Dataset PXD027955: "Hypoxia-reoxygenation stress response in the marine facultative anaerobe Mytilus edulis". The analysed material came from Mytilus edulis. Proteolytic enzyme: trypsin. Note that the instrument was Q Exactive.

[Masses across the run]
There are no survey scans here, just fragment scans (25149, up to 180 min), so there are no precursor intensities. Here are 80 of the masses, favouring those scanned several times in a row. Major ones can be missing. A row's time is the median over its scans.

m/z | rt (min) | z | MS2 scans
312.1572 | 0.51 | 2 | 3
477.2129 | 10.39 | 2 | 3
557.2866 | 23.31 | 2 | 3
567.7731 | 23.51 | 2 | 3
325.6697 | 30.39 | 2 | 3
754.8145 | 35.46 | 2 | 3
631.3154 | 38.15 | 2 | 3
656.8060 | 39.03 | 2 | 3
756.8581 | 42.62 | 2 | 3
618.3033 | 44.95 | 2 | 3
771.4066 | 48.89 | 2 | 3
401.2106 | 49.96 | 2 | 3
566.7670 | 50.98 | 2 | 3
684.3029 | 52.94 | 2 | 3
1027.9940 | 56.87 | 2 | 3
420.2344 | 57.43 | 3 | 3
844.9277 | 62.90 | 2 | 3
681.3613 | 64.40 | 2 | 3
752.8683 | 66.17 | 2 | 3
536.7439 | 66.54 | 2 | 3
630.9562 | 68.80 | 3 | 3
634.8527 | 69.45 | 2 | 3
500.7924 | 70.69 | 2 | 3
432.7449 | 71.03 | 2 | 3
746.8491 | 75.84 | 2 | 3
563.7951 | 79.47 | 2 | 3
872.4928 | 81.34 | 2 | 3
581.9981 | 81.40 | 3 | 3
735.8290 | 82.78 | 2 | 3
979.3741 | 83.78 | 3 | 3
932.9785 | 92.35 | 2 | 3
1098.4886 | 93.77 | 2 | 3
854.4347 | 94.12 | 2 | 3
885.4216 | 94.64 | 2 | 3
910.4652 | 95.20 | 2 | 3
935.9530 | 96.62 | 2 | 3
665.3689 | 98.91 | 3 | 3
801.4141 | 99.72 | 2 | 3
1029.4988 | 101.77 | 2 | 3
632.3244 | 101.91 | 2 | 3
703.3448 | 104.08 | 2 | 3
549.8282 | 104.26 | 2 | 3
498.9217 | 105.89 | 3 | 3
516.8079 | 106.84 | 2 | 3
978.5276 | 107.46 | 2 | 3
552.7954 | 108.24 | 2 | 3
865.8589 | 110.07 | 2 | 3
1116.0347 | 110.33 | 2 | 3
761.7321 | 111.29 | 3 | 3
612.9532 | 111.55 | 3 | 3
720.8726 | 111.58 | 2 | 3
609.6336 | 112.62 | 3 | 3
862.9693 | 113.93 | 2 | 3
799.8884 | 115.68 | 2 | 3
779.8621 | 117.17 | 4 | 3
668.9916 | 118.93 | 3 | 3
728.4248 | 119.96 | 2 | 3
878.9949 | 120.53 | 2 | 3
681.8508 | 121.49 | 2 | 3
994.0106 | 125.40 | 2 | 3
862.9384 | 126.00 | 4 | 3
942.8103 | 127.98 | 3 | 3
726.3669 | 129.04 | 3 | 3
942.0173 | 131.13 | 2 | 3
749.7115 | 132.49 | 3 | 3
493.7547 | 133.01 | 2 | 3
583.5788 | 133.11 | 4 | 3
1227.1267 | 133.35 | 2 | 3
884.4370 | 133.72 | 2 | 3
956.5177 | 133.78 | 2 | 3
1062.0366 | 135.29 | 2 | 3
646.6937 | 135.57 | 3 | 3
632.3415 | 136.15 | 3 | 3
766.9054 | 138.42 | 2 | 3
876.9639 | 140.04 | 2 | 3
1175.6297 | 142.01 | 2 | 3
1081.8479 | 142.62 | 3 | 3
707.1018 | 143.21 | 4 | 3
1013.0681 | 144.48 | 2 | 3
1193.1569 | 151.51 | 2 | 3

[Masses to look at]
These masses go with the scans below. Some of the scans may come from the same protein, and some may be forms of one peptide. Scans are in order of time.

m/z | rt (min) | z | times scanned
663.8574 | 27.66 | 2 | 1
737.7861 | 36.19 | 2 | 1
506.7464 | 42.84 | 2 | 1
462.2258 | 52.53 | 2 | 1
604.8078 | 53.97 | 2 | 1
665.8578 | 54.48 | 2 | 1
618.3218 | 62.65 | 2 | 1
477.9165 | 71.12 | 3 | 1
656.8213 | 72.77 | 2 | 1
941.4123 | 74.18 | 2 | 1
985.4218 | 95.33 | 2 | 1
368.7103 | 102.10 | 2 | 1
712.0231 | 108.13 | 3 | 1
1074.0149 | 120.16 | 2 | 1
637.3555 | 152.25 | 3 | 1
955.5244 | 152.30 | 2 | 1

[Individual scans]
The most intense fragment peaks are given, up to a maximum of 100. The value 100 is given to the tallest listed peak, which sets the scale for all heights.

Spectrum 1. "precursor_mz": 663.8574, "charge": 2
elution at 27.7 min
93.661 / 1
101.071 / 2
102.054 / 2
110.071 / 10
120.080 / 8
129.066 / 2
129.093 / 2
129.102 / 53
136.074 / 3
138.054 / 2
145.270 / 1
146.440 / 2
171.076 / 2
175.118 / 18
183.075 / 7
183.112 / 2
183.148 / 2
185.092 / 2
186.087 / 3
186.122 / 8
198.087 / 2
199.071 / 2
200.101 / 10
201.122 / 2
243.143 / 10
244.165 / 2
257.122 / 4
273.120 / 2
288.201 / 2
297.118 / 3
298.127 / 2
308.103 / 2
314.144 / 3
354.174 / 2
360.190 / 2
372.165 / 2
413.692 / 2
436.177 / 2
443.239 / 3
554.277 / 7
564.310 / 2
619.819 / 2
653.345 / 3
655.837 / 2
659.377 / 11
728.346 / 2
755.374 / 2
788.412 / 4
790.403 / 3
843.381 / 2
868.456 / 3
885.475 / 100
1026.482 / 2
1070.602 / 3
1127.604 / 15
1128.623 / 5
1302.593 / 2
Fragment matches: 175.118 -> y_1, 288.201 -> y_2, 659.377 -> y_6, 788.412 -> y_7, 885.475 -> y_8, 443.239 -> y_8(2+), 1070.602 -> y_10, 1127.604 -> y_11, 564.310 -> y_11(2+), 200.101 -> b_2, 257.122 -> b_3, 314.144 -> b_4, 868.456 -> y_8-17, 619.819 -> y_12-17(2+), 183.075 -> b_2-17, 297.118 -> b_4-17, 354.174 -> b_8-18(2+), 183.112 -> internal SL-18, 186.087 -> internal QG, 186.122 -> internal GK, 201.122 -> internal SL, 243.143 -> internal GGK, 101.071 -> imm Q, 102.054 -> imm E
Sequence: AQGGKPEGSLNLR
Probability correct: 0.99
Protein: Phosphoinositide phospholipase C (MEDL_50967, A0A8S3U4V6)

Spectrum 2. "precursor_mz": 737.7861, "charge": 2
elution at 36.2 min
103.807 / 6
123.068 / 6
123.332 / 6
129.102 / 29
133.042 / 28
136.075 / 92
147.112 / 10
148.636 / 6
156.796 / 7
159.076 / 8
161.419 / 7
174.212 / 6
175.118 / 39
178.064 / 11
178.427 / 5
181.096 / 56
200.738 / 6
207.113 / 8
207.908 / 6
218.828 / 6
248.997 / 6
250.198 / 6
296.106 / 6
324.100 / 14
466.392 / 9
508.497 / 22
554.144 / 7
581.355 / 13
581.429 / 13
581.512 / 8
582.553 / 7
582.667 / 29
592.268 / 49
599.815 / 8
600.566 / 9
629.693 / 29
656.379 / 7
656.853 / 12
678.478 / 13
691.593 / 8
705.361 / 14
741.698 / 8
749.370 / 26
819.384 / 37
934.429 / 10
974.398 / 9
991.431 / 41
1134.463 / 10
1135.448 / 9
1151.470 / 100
Fragment matches: 175.118 -> y_1, 592.268 -> y_5, 705.361 -> y_6, 819.384 -> y_7, 934.429 -> y_8, 991.431 -> y_9, 1151.470 -> y_10, 324.100 -> b_2, 974.398 -> y_9-17, 1134.463 -> y_10-17, 296.106 -> a_2, 133.042 -> imm C(cam), 136.075 -> imm Y
Sequence: YC[Carbamidomethyl]C[Carbamidomethyl]GDNLSNTDR
Probability correct: 0.99
Protein: Uncharacterized protein C6orf106,Uncharacterized protein C6orf106 homolog (MEDL_38947, A0A8S3T9S9)

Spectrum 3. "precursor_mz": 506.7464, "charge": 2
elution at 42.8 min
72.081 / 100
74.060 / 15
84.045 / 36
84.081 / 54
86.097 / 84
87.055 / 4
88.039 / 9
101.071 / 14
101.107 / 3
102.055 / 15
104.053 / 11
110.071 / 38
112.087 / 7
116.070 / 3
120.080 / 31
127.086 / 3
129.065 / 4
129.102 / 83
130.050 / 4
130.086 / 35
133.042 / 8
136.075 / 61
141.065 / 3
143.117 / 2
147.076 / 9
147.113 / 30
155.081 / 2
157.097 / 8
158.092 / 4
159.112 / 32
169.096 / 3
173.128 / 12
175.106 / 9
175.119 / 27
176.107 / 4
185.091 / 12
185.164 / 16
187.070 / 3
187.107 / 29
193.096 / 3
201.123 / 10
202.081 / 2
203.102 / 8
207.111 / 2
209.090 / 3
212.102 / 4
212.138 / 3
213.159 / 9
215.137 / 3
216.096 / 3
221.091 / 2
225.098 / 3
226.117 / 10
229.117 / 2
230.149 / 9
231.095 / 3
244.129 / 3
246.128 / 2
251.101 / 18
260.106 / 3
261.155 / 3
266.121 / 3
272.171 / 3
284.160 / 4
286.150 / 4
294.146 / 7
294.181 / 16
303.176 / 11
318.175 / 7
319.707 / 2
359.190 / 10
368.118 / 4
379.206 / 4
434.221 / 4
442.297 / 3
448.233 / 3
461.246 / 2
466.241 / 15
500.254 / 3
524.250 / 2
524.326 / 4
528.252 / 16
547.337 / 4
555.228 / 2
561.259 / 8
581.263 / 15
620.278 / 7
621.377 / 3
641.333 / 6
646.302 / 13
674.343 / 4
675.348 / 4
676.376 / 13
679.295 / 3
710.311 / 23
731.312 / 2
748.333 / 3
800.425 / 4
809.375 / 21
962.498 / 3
Fragment matches: 175.119 -> y_1, 303.176 -> y_3, 466.241 -> y_4, 581.263 -> y_5, 710.311 -> y_6, 809.375 -> y_7, 203.102 -> b_2, 158.092 -> y_1-17, 286.150 -> y_3-17, 185.091 -> b_2-18, 284.160 -> b_3-18, 74.060 -> a_1, 175.106 -> a_2, 72.081 -> imm V, 84.045 -> imm E-18, 88.039 -> imm D, 102.055 -> imm E, 112.087 -> imm R-17, 136.075 -> imm Y
Sequence: TTVEDYAGR picked at isotope +1
Probability correct: 0.90
Protein: Protein quiver (MEDL_61904, A0A8S3UVL6)

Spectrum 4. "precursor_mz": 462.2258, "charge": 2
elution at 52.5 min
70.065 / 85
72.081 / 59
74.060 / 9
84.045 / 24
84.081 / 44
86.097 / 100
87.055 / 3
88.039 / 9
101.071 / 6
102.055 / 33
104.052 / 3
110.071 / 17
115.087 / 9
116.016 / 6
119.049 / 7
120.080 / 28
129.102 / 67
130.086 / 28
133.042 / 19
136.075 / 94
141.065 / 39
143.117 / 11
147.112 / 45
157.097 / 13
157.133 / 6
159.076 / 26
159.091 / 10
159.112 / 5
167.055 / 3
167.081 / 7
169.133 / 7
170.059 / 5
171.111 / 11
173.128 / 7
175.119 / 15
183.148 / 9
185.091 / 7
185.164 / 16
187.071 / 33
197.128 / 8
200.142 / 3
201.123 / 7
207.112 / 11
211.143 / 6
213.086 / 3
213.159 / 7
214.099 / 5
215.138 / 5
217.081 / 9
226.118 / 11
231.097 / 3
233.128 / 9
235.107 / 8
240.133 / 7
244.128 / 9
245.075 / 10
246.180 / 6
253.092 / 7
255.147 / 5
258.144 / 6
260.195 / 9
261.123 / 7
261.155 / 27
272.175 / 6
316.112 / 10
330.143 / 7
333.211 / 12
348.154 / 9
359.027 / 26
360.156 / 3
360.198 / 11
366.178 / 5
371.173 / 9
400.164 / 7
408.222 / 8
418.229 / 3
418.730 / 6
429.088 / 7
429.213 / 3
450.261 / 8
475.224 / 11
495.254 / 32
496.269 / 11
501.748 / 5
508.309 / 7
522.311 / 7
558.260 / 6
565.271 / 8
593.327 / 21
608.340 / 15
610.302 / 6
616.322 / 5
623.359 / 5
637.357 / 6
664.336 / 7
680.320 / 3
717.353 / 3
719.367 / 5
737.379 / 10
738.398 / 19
Fragment matches: 147.112 -> y_1, 261.155 -> y_2, 408.222 -> y_3, 495.254 -> y_4, 608.340 -> y_5, 737.379 -> y_6, 187.071 -> b_2, 316.112 -> b_3, 129.102 -> y_1-18, 130.086 -> y_1-17, 244.128 -> y_2-17, 719.367 -> y_6-18, 159.076 -> a_2, 84.045 -> imm E-18, 84.081 -> imm K-17, 86.097 -> imm L/I, 87.055 -> imm N, 88.039 -> imm D, 102.055 -> imm E, 120.080 -> imm F
Sequence: ADELSFNK
Probability correct: 0.99
Protein: Phosphoinositide phospholipase C (MEDL_50967, A0A8S3U4V6)

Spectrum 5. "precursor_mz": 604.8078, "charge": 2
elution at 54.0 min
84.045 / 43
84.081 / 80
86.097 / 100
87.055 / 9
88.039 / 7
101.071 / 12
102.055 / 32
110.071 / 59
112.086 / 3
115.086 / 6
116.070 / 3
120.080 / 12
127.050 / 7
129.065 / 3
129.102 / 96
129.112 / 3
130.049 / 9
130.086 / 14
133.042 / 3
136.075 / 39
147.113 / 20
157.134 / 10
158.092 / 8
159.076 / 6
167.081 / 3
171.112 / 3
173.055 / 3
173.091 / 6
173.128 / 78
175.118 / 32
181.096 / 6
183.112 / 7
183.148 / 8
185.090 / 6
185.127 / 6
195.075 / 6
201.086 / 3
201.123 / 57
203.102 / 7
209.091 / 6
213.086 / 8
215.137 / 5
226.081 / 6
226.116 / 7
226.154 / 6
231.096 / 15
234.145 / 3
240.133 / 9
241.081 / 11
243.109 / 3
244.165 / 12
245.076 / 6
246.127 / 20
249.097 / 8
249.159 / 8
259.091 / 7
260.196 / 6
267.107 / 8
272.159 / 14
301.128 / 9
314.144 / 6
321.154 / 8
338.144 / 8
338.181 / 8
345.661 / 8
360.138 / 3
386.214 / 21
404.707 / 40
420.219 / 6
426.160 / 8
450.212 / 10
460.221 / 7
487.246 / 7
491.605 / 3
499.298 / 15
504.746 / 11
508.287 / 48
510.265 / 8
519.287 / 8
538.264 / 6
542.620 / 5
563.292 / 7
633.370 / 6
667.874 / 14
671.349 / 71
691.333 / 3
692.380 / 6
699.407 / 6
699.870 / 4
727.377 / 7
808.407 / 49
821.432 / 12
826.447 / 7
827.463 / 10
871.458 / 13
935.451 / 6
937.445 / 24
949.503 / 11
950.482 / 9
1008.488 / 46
Fragment matches: 175.118 -> y_1, 338.181 -> y_2, 508.287 -> y_4, 671.349 -> y_5, 808.407 -> y_6, 404.707 -> y_6(2+), 937.445 -> y_7, 1008.488 -> y_8, 504.746 -> y_8(2+), 201.123 -> b_2, 272.159 -> b_3, 538.264 -> b_5, 158.092 -> y_1-17, 321.154 -> y_2-17, 460.221 -> y_7-18(2+), 183.112 -> b_2-18, 173.128 -> a_2, 244.165 -> a_3, 510.265 -> a_5, 157.134 -> internal LA-28, 171.112 -> internal GI, 173.091 -> internal AE-28, 185.127 -> internal LA, 201.086 -> internal AE, 249.097 -> internal EH-18, 267.107 -> internal EH, 301.128 -> internal HY, 338.144 -> internal AEH, 84.045 -> imm E-18, 86.097 -> imm L/I, 102.055 -> imm E, 110.071 -> imm H, 112.086 -> imm R-17, 129.112 -> imm R, 136.075 -> imm Y
Sequence: SLAEHYGIYR
Probability correct: 0.99
Protein: Large ribosomal subunit protein mL38 (MEDL_59263, A0A8S3UYT4)

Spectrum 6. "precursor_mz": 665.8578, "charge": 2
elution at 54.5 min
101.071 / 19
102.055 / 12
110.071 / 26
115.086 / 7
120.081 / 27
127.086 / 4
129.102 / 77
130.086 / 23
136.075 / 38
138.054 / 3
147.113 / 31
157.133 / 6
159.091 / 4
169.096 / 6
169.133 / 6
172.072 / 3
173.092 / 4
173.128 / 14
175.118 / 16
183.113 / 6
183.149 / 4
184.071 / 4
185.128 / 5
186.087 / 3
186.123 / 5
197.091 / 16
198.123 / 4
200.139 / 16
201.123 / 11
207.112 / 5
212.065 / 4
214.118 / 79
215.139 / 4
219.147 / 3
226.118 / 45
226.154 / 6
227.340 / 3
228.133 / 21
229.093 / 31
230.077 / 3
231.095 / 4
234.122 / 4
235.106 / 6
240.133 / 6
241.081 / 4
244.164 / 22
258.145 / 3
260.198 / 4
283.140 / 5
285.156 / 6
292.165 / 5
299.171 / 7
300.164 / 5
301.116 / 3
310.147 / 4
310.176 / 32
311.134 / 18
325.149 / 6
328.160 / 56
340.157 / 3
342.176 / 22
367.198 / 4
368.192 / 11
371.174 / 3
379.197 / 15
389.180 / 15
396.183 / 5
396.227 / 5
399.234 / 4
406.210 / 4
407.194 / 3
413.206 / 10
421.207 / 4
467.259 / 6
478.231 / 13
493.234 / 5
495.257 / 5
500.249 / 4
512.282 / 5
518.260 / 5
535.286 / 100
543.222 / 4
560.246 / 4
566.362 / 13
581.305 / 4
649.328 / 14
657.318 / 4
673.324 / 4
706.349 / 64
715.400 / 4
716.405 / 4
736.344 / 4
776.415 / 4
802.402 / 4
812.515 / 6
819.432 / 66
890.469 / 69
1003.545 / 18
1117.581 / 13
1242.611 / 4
Fragment matches: 147.113 -> y_1, 310.176 -> y_2, 535.286 -> y_4, 649.328 -> y_5, 706.349 -> y_6, 819.432 -> y_7, 890.469 -> y_8, 1003.545 -> y_9, 214.118 -> b_2, 328.160 -> b_3, 512.282 -> b_5, 129.102 -> y_1-18, 130.086 -> y_1-17, 292.165 -> y_2-18, 421.207 -> y_3-17, 518.260 -> y_4-17, 802.402 -> y_7-17, 197.091 -> b_2-17, 310.147 -> b_3-18, 311.134 -> b_3-17, 495.257 -> b_5-17, 186.123 -> a_2, 300.164 -> a_3, 157.133 -> internal LA-28, 172.072 -> internal GN, 185.128 -> internal LA, 198.123 -> internal PQ-28, 200.139 -> internal NL-28, 226.118 -> internal PQ, 228.133 -> internal NL, 229.093 -> internal NN, 285.156 -> internal IGN, 299.171 -> internal NLA, 340.157 -> internal NPQ, 342.176 -> internal NNL, 389.180 -> internal PQY, 101.071 -> imm Q, 136.075 -> imm Y
Sequence: VNNLAIGNPQYK
Probability correct: 0.99
Protein: Serine/threonine protein phosphatase 2A regulatory subunit (MEDL_28499, A0A8S3SCH9)

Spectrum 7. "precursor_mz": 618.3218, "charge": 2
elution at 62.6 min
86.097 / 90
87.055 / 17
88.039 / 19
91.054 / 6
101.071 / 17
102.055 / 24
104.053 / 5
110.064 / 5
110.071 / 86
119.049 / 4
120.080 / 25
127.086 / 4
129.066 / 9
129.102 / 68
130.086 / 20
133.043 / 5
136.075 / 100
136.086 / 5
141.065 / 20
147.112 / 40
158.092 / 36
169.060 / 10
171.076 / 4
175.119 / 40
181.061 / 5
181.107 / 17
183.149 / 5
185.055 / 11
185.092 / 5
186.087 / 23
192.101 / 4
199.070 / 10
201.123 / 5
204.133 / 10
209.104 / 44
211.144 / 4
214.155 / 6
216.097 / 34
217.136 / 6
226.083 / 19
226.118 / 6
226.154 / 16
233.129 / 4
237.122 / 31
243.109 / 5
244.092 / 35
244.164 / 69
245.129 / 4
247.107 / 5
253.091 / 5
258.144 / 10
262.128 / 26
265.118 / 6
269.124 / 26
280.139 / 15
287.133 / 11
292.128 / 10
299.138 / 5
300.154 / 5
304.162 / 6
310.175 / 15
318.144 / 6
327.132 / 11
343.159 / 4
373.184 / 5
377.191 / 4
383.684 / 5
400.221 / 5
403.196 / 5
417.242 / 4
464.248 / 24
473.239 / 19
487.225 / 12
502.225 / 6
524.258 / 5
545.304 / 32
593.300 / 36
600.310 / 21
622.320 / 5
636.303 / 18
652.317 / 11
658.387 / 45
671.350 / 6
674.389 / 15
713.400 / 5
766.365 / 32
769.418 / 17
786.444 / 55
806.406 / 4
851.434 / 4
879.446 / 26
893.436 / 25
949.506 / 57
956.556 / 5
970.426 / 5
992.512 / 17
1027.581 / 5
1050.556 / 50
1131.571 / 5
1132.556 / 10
Fragment matches: 175.119 -> y_1, 304.162 -> y_2, 417.242 -> y_3, 545.304 -> y_4, 658.387 -> y_5, 786.444 -> y_6, 949.506 -> y_7, 1050.556 -> y_8, 186.087 -> b_2, 287.133 -> b_3, 400.221 -> y_3-17, 769.418 -> y_6-17, 169.060 -> b_2-17, 269.124 -> b_3-18, 87.055 -> a_1, 158.092 -> a_2, 86.097 -> imm L/I, 101.071 -> imm Q, 102.055 -> imm E, 136.075 -> imm Y
Sequence: NATYQIQLER
Probability correct: 0.99
Protein: Phosphoinositide phospholipase C (MEDL_50967, A0A8S3U4V6)

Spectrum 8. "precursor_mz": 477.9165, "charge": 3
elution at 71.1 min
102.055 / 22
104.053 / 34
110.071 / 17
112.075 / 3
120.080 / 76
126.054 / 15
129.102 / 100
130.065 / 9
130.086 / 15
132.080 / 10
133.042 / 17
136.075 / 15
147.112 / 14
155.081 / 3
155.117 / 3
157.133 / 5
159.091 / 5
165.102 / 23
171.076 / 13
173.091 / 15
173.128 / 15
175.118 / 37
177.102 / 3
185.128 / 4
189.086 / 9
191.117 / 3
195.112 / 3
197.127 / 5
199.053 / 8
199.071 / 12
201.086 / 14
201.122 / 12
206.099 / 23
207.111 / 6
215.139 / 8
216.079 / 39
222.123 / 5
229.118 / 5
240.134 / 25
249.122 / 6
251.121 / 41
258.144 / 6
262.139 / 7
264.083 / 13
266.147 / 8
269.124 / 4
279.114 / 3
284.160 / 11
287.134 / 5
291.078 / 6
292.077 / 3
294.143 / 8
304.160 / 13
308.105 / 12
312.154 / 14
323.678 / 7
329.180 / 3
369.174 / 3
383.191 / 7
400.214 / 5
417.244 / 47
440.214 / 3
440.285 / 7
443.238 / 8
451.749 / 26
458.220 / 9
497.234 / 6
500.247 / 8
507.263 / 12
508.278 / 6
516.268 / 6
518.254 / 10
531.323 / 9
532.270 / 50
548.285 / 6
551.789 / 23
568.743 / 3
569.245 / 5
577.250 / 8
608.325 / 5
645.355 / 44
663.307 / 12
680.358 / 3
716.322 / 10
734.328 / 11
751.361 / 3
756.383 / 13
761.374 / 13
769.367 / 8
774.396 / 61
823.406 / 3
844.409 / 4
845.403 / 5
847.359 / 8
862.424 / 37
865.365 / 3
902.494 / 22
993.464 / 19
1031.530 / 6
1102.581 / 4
Fragment matches: 175.118 -> y_1, 304.160 -> y_2, 417.244 -> y_3, 532.270 -> y_4, 645.355 -> y_5, 774.396 -> y_6, 902.494 -> y_7, 451.749 -> y_7(2+), 1031.530 -> y_8, 516.268 -> y_8(2+), 551.789 -> y_9(2+), 608.325 -> y_10(2+), 287.134 -> y_2-17, 400.214 -> y_3-17, 756.383 -> y_6-18, 443.238 -> y_7-17(2+), 507.263 -> y_8-18(2+), 199.071 -> b_2-18, 312.154 -> b_3-18, 383.191 -> b_4-18, 769.367 -> b_7-18, 102.055 -> a_1, 189.086 -> a_2, 329.180 -> internal AEK, 458.220 -> internal AEKE
Sequence: ESIAEKELDLER
Probability correct: 0.99
Protein: Large ribosomal subunit protein mL38 (MEDL_59263, A0A8S3UYT4)

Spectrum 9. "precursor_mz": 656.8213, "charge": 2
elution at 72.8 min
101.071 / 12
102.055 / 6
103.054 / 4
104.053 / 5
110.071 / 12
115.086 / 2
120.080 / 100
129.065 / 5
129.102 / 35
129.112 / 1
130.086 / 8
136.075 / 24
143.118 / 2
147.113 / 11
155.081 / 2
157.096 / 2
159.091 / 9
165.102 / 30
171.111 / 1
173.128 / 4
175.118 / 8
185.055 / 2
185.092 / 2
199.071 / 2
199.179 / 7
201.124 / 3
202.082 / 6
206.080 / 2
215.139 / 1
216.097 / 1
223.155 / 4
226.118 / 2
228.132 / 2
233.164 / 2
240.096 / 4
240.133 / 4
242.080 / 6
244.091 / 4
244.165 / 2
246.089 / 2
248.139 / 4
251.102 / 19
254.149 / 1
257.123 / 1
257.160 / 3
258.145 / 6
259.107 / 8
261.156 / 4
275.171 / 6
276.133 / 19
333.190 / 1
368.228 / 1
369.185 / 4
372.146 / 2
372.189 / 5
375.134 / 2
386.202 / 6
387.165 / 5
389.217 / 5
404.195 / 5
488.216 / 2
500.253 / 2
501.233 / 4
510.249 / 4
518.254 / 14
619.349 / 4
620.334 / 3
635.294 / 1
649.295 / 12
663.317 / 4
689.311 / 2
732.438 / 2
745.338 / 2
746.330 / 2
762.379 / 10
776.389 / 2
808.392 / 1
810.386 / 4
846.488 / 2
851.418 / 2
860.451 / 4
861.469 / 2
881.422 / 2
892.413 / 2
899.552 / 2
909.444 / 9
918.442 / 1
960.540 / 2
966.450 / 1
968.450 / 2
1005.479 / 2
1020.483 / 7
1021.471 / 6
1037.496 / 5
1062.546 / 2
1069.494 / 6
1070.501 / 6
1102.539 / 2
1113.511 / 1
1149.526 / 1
Fragment matches: 147.113 -> y_1, 275.171 -> y_2, 518.254 -> y_4, 649.295 -> y_5, 762.379 -> y_6, 1037.496 -> y_8, 276.133 -> b_2, 404.195 -> b_3, 129.102 -> y_1-18, 130.086 -> y_1-17, 257.160 -> y_2-18, 258.145 -> y_2-17, 386.202 -> y_3-18, 501.233 -> y_4-17, 1020.483 -> y_8-17, 510.249 -> y_8-18(2+), 259.107 -> b_2-17, 387.165 -> b_3-17, 248.139 -> a_2, 216.097 -> internal NE-28, 244.091 -> internal NE, 246.089 -> internal MN, 257.123 -> internal QQ, 375.134 -> internal MNE, 389.217 -> internal QFL, 488.216 -> internal LMNE, 101.071 -> imm Q, 102.055 -> imm E, 104.053 -> imm M, 120.080 -> imm F
Sequence: FQQFLMNEQK
Probability correct: 0.99
Protein: Phosphoinositide phospholipase C (MEDL_50967, A0A8S3U4V6)

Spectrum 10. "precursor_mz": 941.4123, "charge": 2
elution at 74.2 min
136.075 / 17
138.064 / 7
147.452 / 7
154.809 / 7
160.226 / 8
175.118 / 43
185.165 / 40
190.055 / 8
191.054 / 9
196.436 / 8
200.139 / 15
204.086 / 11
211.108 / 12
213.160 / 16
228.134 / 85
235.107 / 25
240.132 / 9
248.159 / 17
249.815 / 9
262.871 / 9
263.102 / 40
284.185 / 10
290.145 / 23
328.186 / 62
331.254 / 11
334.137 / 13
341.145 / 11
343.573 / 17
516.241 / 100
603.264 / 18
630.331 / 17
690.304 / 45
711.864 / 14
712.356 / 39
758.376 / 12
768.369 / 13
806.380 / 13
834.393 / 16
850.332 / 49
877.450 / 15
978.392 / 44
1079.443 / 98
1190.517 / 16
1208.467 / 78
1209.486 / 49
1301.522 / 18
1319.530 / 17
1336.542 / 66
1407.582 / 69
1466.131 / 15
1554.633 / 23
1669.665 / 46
Fragment matches: 175.118 -> y_1, 290.145 -> y_2, 516.241 -> y_4, 603.264 -> y_5, 690.304 -> y_6, 850.332 -> y_7, 978.392 -> y_8, 1079.443 -> y_9, 1208.467 -> y_10, 1336.542 -> y_11, 1407.582 -> y_12, 1554.633 -> y_13, 1669.665 -> y_14, 213.160 -> b_2, 328.186 -> b_3, 1319.530 -> y_11-17, 185.165 -> a_2, 235.107 -> internal DF-28, 263.102 -> internal DF, 334.137 -> internal DFA
Sequence: VIDFAQETQC[Carbamidomethyl]SSPEDR
Probability correct: 0.90
Protein: Innexin (inx, A0A8S3PRI5)

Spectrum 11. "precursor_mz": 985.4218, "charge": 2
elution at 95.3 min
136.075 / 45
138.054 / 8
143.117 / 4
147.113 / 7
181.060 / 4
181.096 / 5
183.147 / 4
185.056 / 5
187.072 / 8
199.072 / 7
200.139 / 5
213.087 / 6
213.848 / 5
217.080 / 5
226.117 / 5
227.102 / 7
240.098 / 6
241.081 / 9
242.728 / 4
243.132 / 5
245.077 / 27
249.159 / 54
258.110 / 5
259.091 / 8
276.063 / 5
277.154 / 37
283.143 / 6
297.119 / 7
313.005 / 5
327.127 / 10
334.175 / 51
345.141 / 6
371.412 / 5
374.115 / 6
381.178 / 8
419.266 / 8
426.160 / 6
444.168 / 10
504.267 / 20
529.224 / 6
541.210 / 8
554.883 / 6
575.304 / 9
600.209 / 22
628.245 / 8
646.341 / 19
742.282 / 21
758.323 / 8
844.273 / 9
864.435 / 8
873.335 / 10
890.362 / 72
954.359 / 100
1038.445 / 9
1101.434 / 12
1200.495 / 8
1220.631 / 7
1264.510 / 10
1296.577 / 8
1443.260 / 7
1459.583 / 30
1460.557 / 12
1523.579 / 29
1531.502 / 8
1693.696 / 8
Fragment matches: 147.113 -> y_1, 381.178 -> y_3, 541.210 -> y_4, 628.245 -> y_5, 742.282 -> y_6, 954.359 -> y_8, 1101.434 -> y_9, 1264.510 -> y_10, 1523.579 -> y_13, 1693.696 -> y_15, 277.154 -> b_2, 334.175 -> b_3, 890.362 -> y_8-64, 1200.495 -> y_10-64, 1459.583 -> y_13-64, 249.159 -> a_2, 213.087 -> internal PD, 327.127 -> internal PDN, 136.075 -> imm Y
Sequence: YIGISGDYFPDNSC[Carbamidomethyl]M[Oxidation]SK
Probability correct: 0.99
Protein: Uncharacterized protein (MEDL_51975, A0A8S3U0B4)

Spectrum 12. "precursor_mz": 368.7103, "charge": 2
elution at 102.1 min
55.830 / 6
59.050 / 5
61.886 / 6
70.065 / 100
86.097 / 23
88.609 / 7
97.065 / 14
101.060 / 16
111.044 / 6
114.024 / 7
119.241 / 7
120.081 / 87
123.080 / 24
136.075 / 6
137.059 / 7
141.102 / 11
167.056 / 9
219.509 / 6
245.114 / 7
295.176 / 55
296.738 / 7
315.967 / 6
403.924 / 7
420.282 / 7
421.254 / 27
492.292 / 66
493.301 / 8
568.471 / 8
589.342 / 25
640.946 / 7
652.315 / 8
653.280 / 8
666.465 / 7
Fragment matches: 421.254 -> y_3, 492.292 -> y_4, 120.081 -> imm F
Sequence: GSVAFVR picked at isotope +1
Probability correct: 0.35
Protein: Uncharacterized protein (MEDL_51975, A0A8S3U0B4), if the peptide is right

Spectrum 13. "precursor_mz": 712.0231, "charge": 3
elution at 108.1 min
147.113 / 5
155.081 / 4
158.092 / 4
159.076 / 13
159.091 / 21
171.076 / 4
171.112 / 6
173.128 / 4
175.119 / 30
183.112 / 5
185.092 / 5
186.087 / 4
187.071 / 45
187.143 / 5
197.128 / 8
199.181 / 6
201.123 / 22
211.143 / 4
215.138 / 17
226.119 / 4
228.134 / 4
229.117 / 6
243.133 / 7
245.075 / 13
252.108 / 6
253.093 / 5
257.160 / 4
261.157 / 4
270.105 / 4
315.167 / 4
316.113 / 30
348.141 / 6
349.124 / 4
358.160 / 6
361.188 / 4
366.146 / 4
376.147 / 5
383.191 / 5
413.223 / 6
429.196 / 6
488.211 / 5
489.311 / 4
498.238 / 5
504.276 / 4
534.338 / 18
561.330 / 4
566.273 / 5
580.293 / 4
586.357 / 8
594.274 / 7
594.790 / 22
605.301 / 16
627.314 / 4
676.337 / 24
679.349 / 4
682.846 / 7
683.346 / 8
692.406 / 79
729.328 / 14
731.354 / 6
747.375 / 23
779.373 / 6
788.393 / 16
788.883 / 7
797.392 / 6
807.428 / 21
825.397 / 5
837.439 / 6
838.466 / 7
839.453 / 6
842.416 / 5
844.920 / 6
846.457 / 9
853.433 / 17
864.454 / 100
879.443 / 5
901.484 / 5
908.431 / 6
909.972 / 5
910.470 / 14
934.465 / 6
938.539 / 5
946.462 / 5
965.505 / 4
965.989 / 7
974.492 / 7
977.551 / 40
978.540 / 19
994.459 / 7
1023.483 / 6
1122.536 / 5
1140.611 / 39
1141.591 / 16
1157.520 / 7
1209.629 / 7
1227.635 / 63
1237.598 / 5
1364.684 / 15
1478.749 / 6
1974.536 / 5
Fragment matches: 175.119 -> y_1, 534.338 -> y_4, 692.406 -> y_6, 807.428 -> y_7, 864.454 -> y_8, 1140.611 -> y_10, 1227.635 -> y_11, 1364.684 -> y_12, 682.846 -> y_12(2+), 1478.749 -> y_13, 853.433 -> y_15(2+), 909.972 -> y_16(2+), 974.492 -> y_17(2+), 187.071 -> b_2, 316.113 -> b_3, 429.196 -> b_4, 994.459 -> b_9, 1157.520 -> b_10, 158.092 -> y_1-17, 257.160 -> y_2-17, 1209.629 -> y_11-18, 731.354 -> y_13-17(2+), 844.920 -> y_15-17(2+), 965.989 -> y_17-17(2+), 159.076 -> a_2, 171.112 -> internal LG, 215.138 -> internal EL-28, 228.134 -> internal LN, 243.133 -> internal EL, 245.075 -> internal DE, 252.108 -> internal NH, 261.157 -> internal FL, 358.160 -> internal DEL, 683.346 -> y_12(2+) M+1
Sequence: ADELLNNHSYLGDGTFLVR
Probability correct: 0.99
Protein: Phosphoinositide phospholipase C (MEDL_50967, A0A8S3U4V6)

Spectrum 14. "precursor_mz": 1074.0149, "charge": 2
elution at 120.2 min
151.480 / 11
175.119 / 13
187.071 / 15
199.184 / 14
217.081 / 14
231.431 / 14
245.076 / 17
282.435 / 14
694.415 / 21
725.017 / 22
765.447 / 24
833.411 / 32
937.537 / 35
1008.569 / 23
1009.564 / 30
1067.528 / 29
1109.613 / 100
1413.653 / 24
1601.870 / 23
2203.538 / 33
Fragment matches: 694.415 -> y_6, 765.447 -> y_7, 937.537 -> y_9, 1008.569 -> y_10, 1109.613 -> y_11, 187.071 -> b_2, 217.081 -> internal ED-28, 245.076 -> internal ED, 1009.564 -> y_10 M+1
Sequence: GEDDEYNTITAATATGLLYK picked at isotope +1
Probability correct: 0.90
Protein: TIM23 (MEDL_54988, A0A8S3UGZ5)

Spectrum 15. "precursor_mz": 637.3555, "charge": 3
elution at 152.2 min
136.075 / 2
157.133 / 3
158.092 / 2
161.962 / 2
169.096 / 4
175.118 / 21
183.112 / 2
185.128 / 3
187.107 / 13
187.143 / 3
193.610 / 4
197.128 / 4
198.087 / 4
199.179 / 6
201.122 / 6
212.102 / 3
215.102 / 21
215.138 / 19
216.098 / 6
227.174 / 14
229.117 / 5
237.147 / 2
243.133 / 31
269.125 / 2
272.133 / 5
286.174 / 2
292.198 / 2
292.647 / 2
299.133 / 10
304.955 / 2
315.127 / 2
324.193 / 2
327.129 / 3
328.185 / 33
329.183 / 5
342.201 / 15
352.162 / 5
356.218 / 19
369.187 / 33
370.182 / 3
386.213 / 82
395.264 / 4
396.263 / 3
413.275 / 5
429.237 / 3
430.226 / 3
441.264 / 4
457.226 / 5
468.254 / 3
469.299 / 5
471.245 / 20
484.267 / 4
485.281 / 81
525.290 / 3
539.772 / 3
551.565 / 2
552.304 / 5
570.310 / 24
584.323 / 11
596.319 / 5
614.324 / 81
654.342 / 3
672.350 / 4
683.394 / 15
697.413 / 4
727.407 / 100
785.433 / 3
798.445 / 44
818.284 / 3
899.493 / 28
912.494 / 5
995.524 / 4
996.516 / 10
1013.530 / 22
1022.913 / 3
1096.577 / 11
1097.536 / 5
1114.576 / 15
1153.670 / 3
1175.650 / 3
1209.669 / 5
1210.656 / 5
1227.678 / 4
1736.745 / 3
Fragment matches: 175.118 -> y_1, 386.213 -> y_3, 193.610 -> y_3(2+), 485.281 -> y_4, 614.324 -> y_5, 727.407 -> y_6, 798.445 -> y_7, 899.493 -> y_8, 1013.530 -> y_9, 1114.576 -> y_10, 215.102 -> b_2, 328.185 -> b_3, 570.310 -> b_5, 683.394 -> b_6, 158.092 -> y_1-17, 272.133 -> y_2-17, 369.187 -> y_3-17, 468.254 -> y_4-17, 995.524 -> y_9-18, 996.516 -> y_9-17, 1096.577 -> y_10-18, 552.304 -> b_5-18, 187.107 -> a_2, 157.133 -> internal AL-28, 185.128 -> internal AL, 187.143 -> internal LT-28, 197.128 -> internal VP, 198.087 -> internal TN-18, 199.179 -> internal LL-28, 201.122 -> internal DL-28, 212.102 -> internal PN, 215.138 -> internal LT, 216.098 -> internal TN, 227.174 -> internal LL, 229.117 -> internal DL, 243.133 -> internal LE, 286.174 -> internal TAL, 329.183 -> internal LTN, 342.201 -> internal DLL, 356.218 -> internal LLE, 430.226 -> internal LTNT, 469.299 -> internal LLEI, 471.245 -> internal DLLE
Sequence: VDLLEILTNTALEVPNR
Probability correct: 0.99
Protein: Phospholipid scramblase (MEDL_50107, A0A8S3U189)

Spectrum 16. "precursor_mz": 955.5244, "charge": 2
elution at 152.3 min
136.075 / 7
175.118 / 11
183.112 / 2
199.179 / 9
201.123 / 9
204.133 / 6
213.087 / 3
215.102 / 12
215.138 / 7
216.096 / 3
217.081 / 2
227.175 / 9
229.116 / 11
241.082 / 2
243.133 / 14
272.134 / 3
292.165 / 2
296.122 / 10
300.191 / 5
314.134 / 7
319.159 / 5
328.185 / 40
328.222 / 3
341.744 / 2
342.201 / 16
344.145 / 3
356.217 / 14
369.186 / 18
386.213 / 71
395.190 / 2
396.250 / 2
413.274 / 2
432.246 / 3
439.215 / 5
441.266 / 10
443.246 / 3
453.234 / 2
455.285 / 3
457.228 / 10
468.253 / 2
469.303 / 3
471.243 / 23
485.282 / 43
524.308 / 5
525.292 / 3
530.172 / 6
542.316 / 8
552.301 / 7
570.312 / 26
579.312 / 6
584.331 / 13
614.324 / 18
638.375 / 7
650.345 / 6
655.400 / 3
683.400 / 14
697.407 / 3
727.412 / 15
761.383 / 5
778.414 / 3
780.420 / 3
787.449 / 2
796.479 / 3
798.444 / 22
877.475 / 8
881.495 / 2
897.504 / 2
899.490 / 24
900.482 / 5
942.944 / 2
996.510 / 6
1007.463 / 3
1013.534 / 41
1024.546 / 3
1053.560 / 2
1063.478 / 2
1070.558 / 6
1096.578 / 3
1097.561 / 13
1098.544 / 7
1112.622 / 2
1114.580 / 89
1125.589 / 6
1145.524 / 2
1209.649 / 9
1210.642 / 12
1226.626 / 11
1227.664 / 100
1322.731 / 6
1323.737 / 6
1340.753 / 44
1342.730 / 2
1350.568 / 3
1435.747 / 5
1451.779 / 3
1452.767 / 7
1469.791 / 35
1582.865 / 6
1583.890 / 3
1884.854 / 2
Same neutral mass as scan 15, in a different charge state and at about the same time. Shared peaks include scan 15's y_3, y_4, y_5, y_6, y_7, y_8, y_9 and y_10.
Fragment matches: 175.118 -> y_1, 386.213 -> y_3, 485.282 -> y_4, 614.324 -> y_5, 727.412 -> y_6, 798.444 -> y_7, 899.490 -> y_8, 1013.534 -> y_9, 1114.580 -> y_10, 1227.664 -> y_11, 1340.753 -> y_12, 1469.791 -> y_13, 1582.865 -> y_14, 215.102 -> b_2, 328.185 -> b_3, 441.266 -> b_4, 570.312 -> b_5, 683.400 -> b_6, 796.479 -> b_7, 1112.622 -> b_10, 272.134 -> y_2-17, 369.186 -> y_3-17, 468.253 -> y_4-17, 996.510 -> y_9-17, 1096.578 -> y_10-18, 1097.561 -> y_10-17, 1209.649 -> y_11-18, 1210.642 -> y_11-17, 1322.731 -> y_12-18, 1451.779 -> y_13-18, 1452.767 -> y_13-17, 552.301 -> b_5-18, 300.191 -> a_3, 413.274 -> a_4, 542.316 -> a_5, 655.400 -> a_6, 199.179 -> internal LL-28, 201.123 -> internal DL-28, 215.138 -> internal LT, 216.096 -> internal TN, 227.175 -> internal LL, 229.116 -> internal DL, 243.133 -> internal LE, 328.222 -> internal ILT, 342.201 -> internal DLL, 356.217 -> internal LLE, 469.303 -> internal LLEI, 471.243 -> internal DLLE, 1323.737 -> y_12-18 M+1
Sequence: VDLLEILTNTALEVPNR
Probability correct: 0.90
Protein: Phospholipid scramblase (MEDL_50107, A0A8S3U189)

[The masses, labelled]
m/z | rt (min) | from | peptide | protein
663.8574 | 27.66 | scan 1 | AQGGKPEGSLNLR | Phosphoinositide phospholipase C (A0A8S3U4V6)
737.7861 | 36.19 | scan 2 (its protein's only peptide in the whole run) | YC[Carbamidomethyl]C[Carbamidomethyl]GDNLSNTDR | Uncharacterized protein C6orf106,Uncharacterized protein C6orf106 homolog (A0A8S3T9S9) (rests on one peptide)
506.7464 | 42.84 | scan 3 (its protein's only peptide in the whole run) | TTVEDYAGR picked at isotope +1 | Protein quiver (A0A8S3UVL6) (rests on one peptide)
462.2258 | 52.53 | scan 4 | ADELSFNK | Phosphoinositide phospholipase C (A0A8S3U4V6)
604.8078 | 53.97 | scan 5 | SLAEHYGIYR | Large ribosomal subunit protein mL38 (A0A8S3UYT4)
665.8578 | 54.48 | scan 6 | VNNLAIGNPQYK | Serine/threonine protein phosphatase 2A regulatory subunit (A0A8S3SCH9)
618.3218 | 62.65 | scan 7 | NATYQIQLER | Phosphoinositide phospholipase C (A0A8S3U4V6)
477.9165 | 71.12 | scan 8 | ESIAEKELDLER | Large ribosomal subunit protein mL38 (A0A8S3UYT4)
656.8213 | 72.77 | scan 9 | FQQFLMNEQK | Phosphoinositide phospholipase C (A0A8S3U4V6)
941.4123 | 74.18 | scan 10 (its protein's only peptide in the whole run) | VIDFAQETQC[Carbamidomethyl]SSPEDR | inx (rests on one peptide)
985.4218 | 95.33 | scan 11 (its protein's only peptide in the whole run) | YIGISGDYFPDNSC[Carbamidomethyl]M[Oxidation]SK | Uncharacterized protein (A0A8S3U0B4) (rests on one peptide)
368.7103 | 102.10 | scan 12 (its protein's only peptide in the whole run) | GSVAFVR picked at isotope +1 (only a guess) | Uncharacterized protein (A0A8S3U0B4), if the peptide is right (rests on one peptide)
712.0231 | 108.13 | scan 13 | ADELLNNHSYLGDGTFLVR | Phosphoinositide phospholipase C (A0A8S3U4V6)
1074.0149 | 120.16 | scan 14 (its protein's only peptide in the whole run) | GEDDEYNTITAATATGLLYK picked at isotope +1 | TIM23 (A0A8S3UGZ5) (rests on one peptide)
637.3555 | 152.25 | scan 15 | VDLLEILTNTALEVPNR | Phospholipid scramblase (A0A8S3U189)
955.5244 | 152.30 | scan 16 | VDLLEILTNTALEVPNR | Phospholipid scramblase (A0A8S3U189)

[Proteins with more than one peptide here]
- Scans 1, 4, 7, 9 and 13: 5 peptides of Phosphoinositide phospholipase C (MEDL_50967, A0A8S3U4V6). These scans cover residues 56-68, 137-146, 239-248, 535-553 and 793-800 of its 982 residues.
- Scans 5 and 8: 2 peptides of Large ribosomal subunit protein mL38 (MEDL_59263, A0A8S3UYT4). These scans cover residues 78-89 and 118-127 of its 408 residues.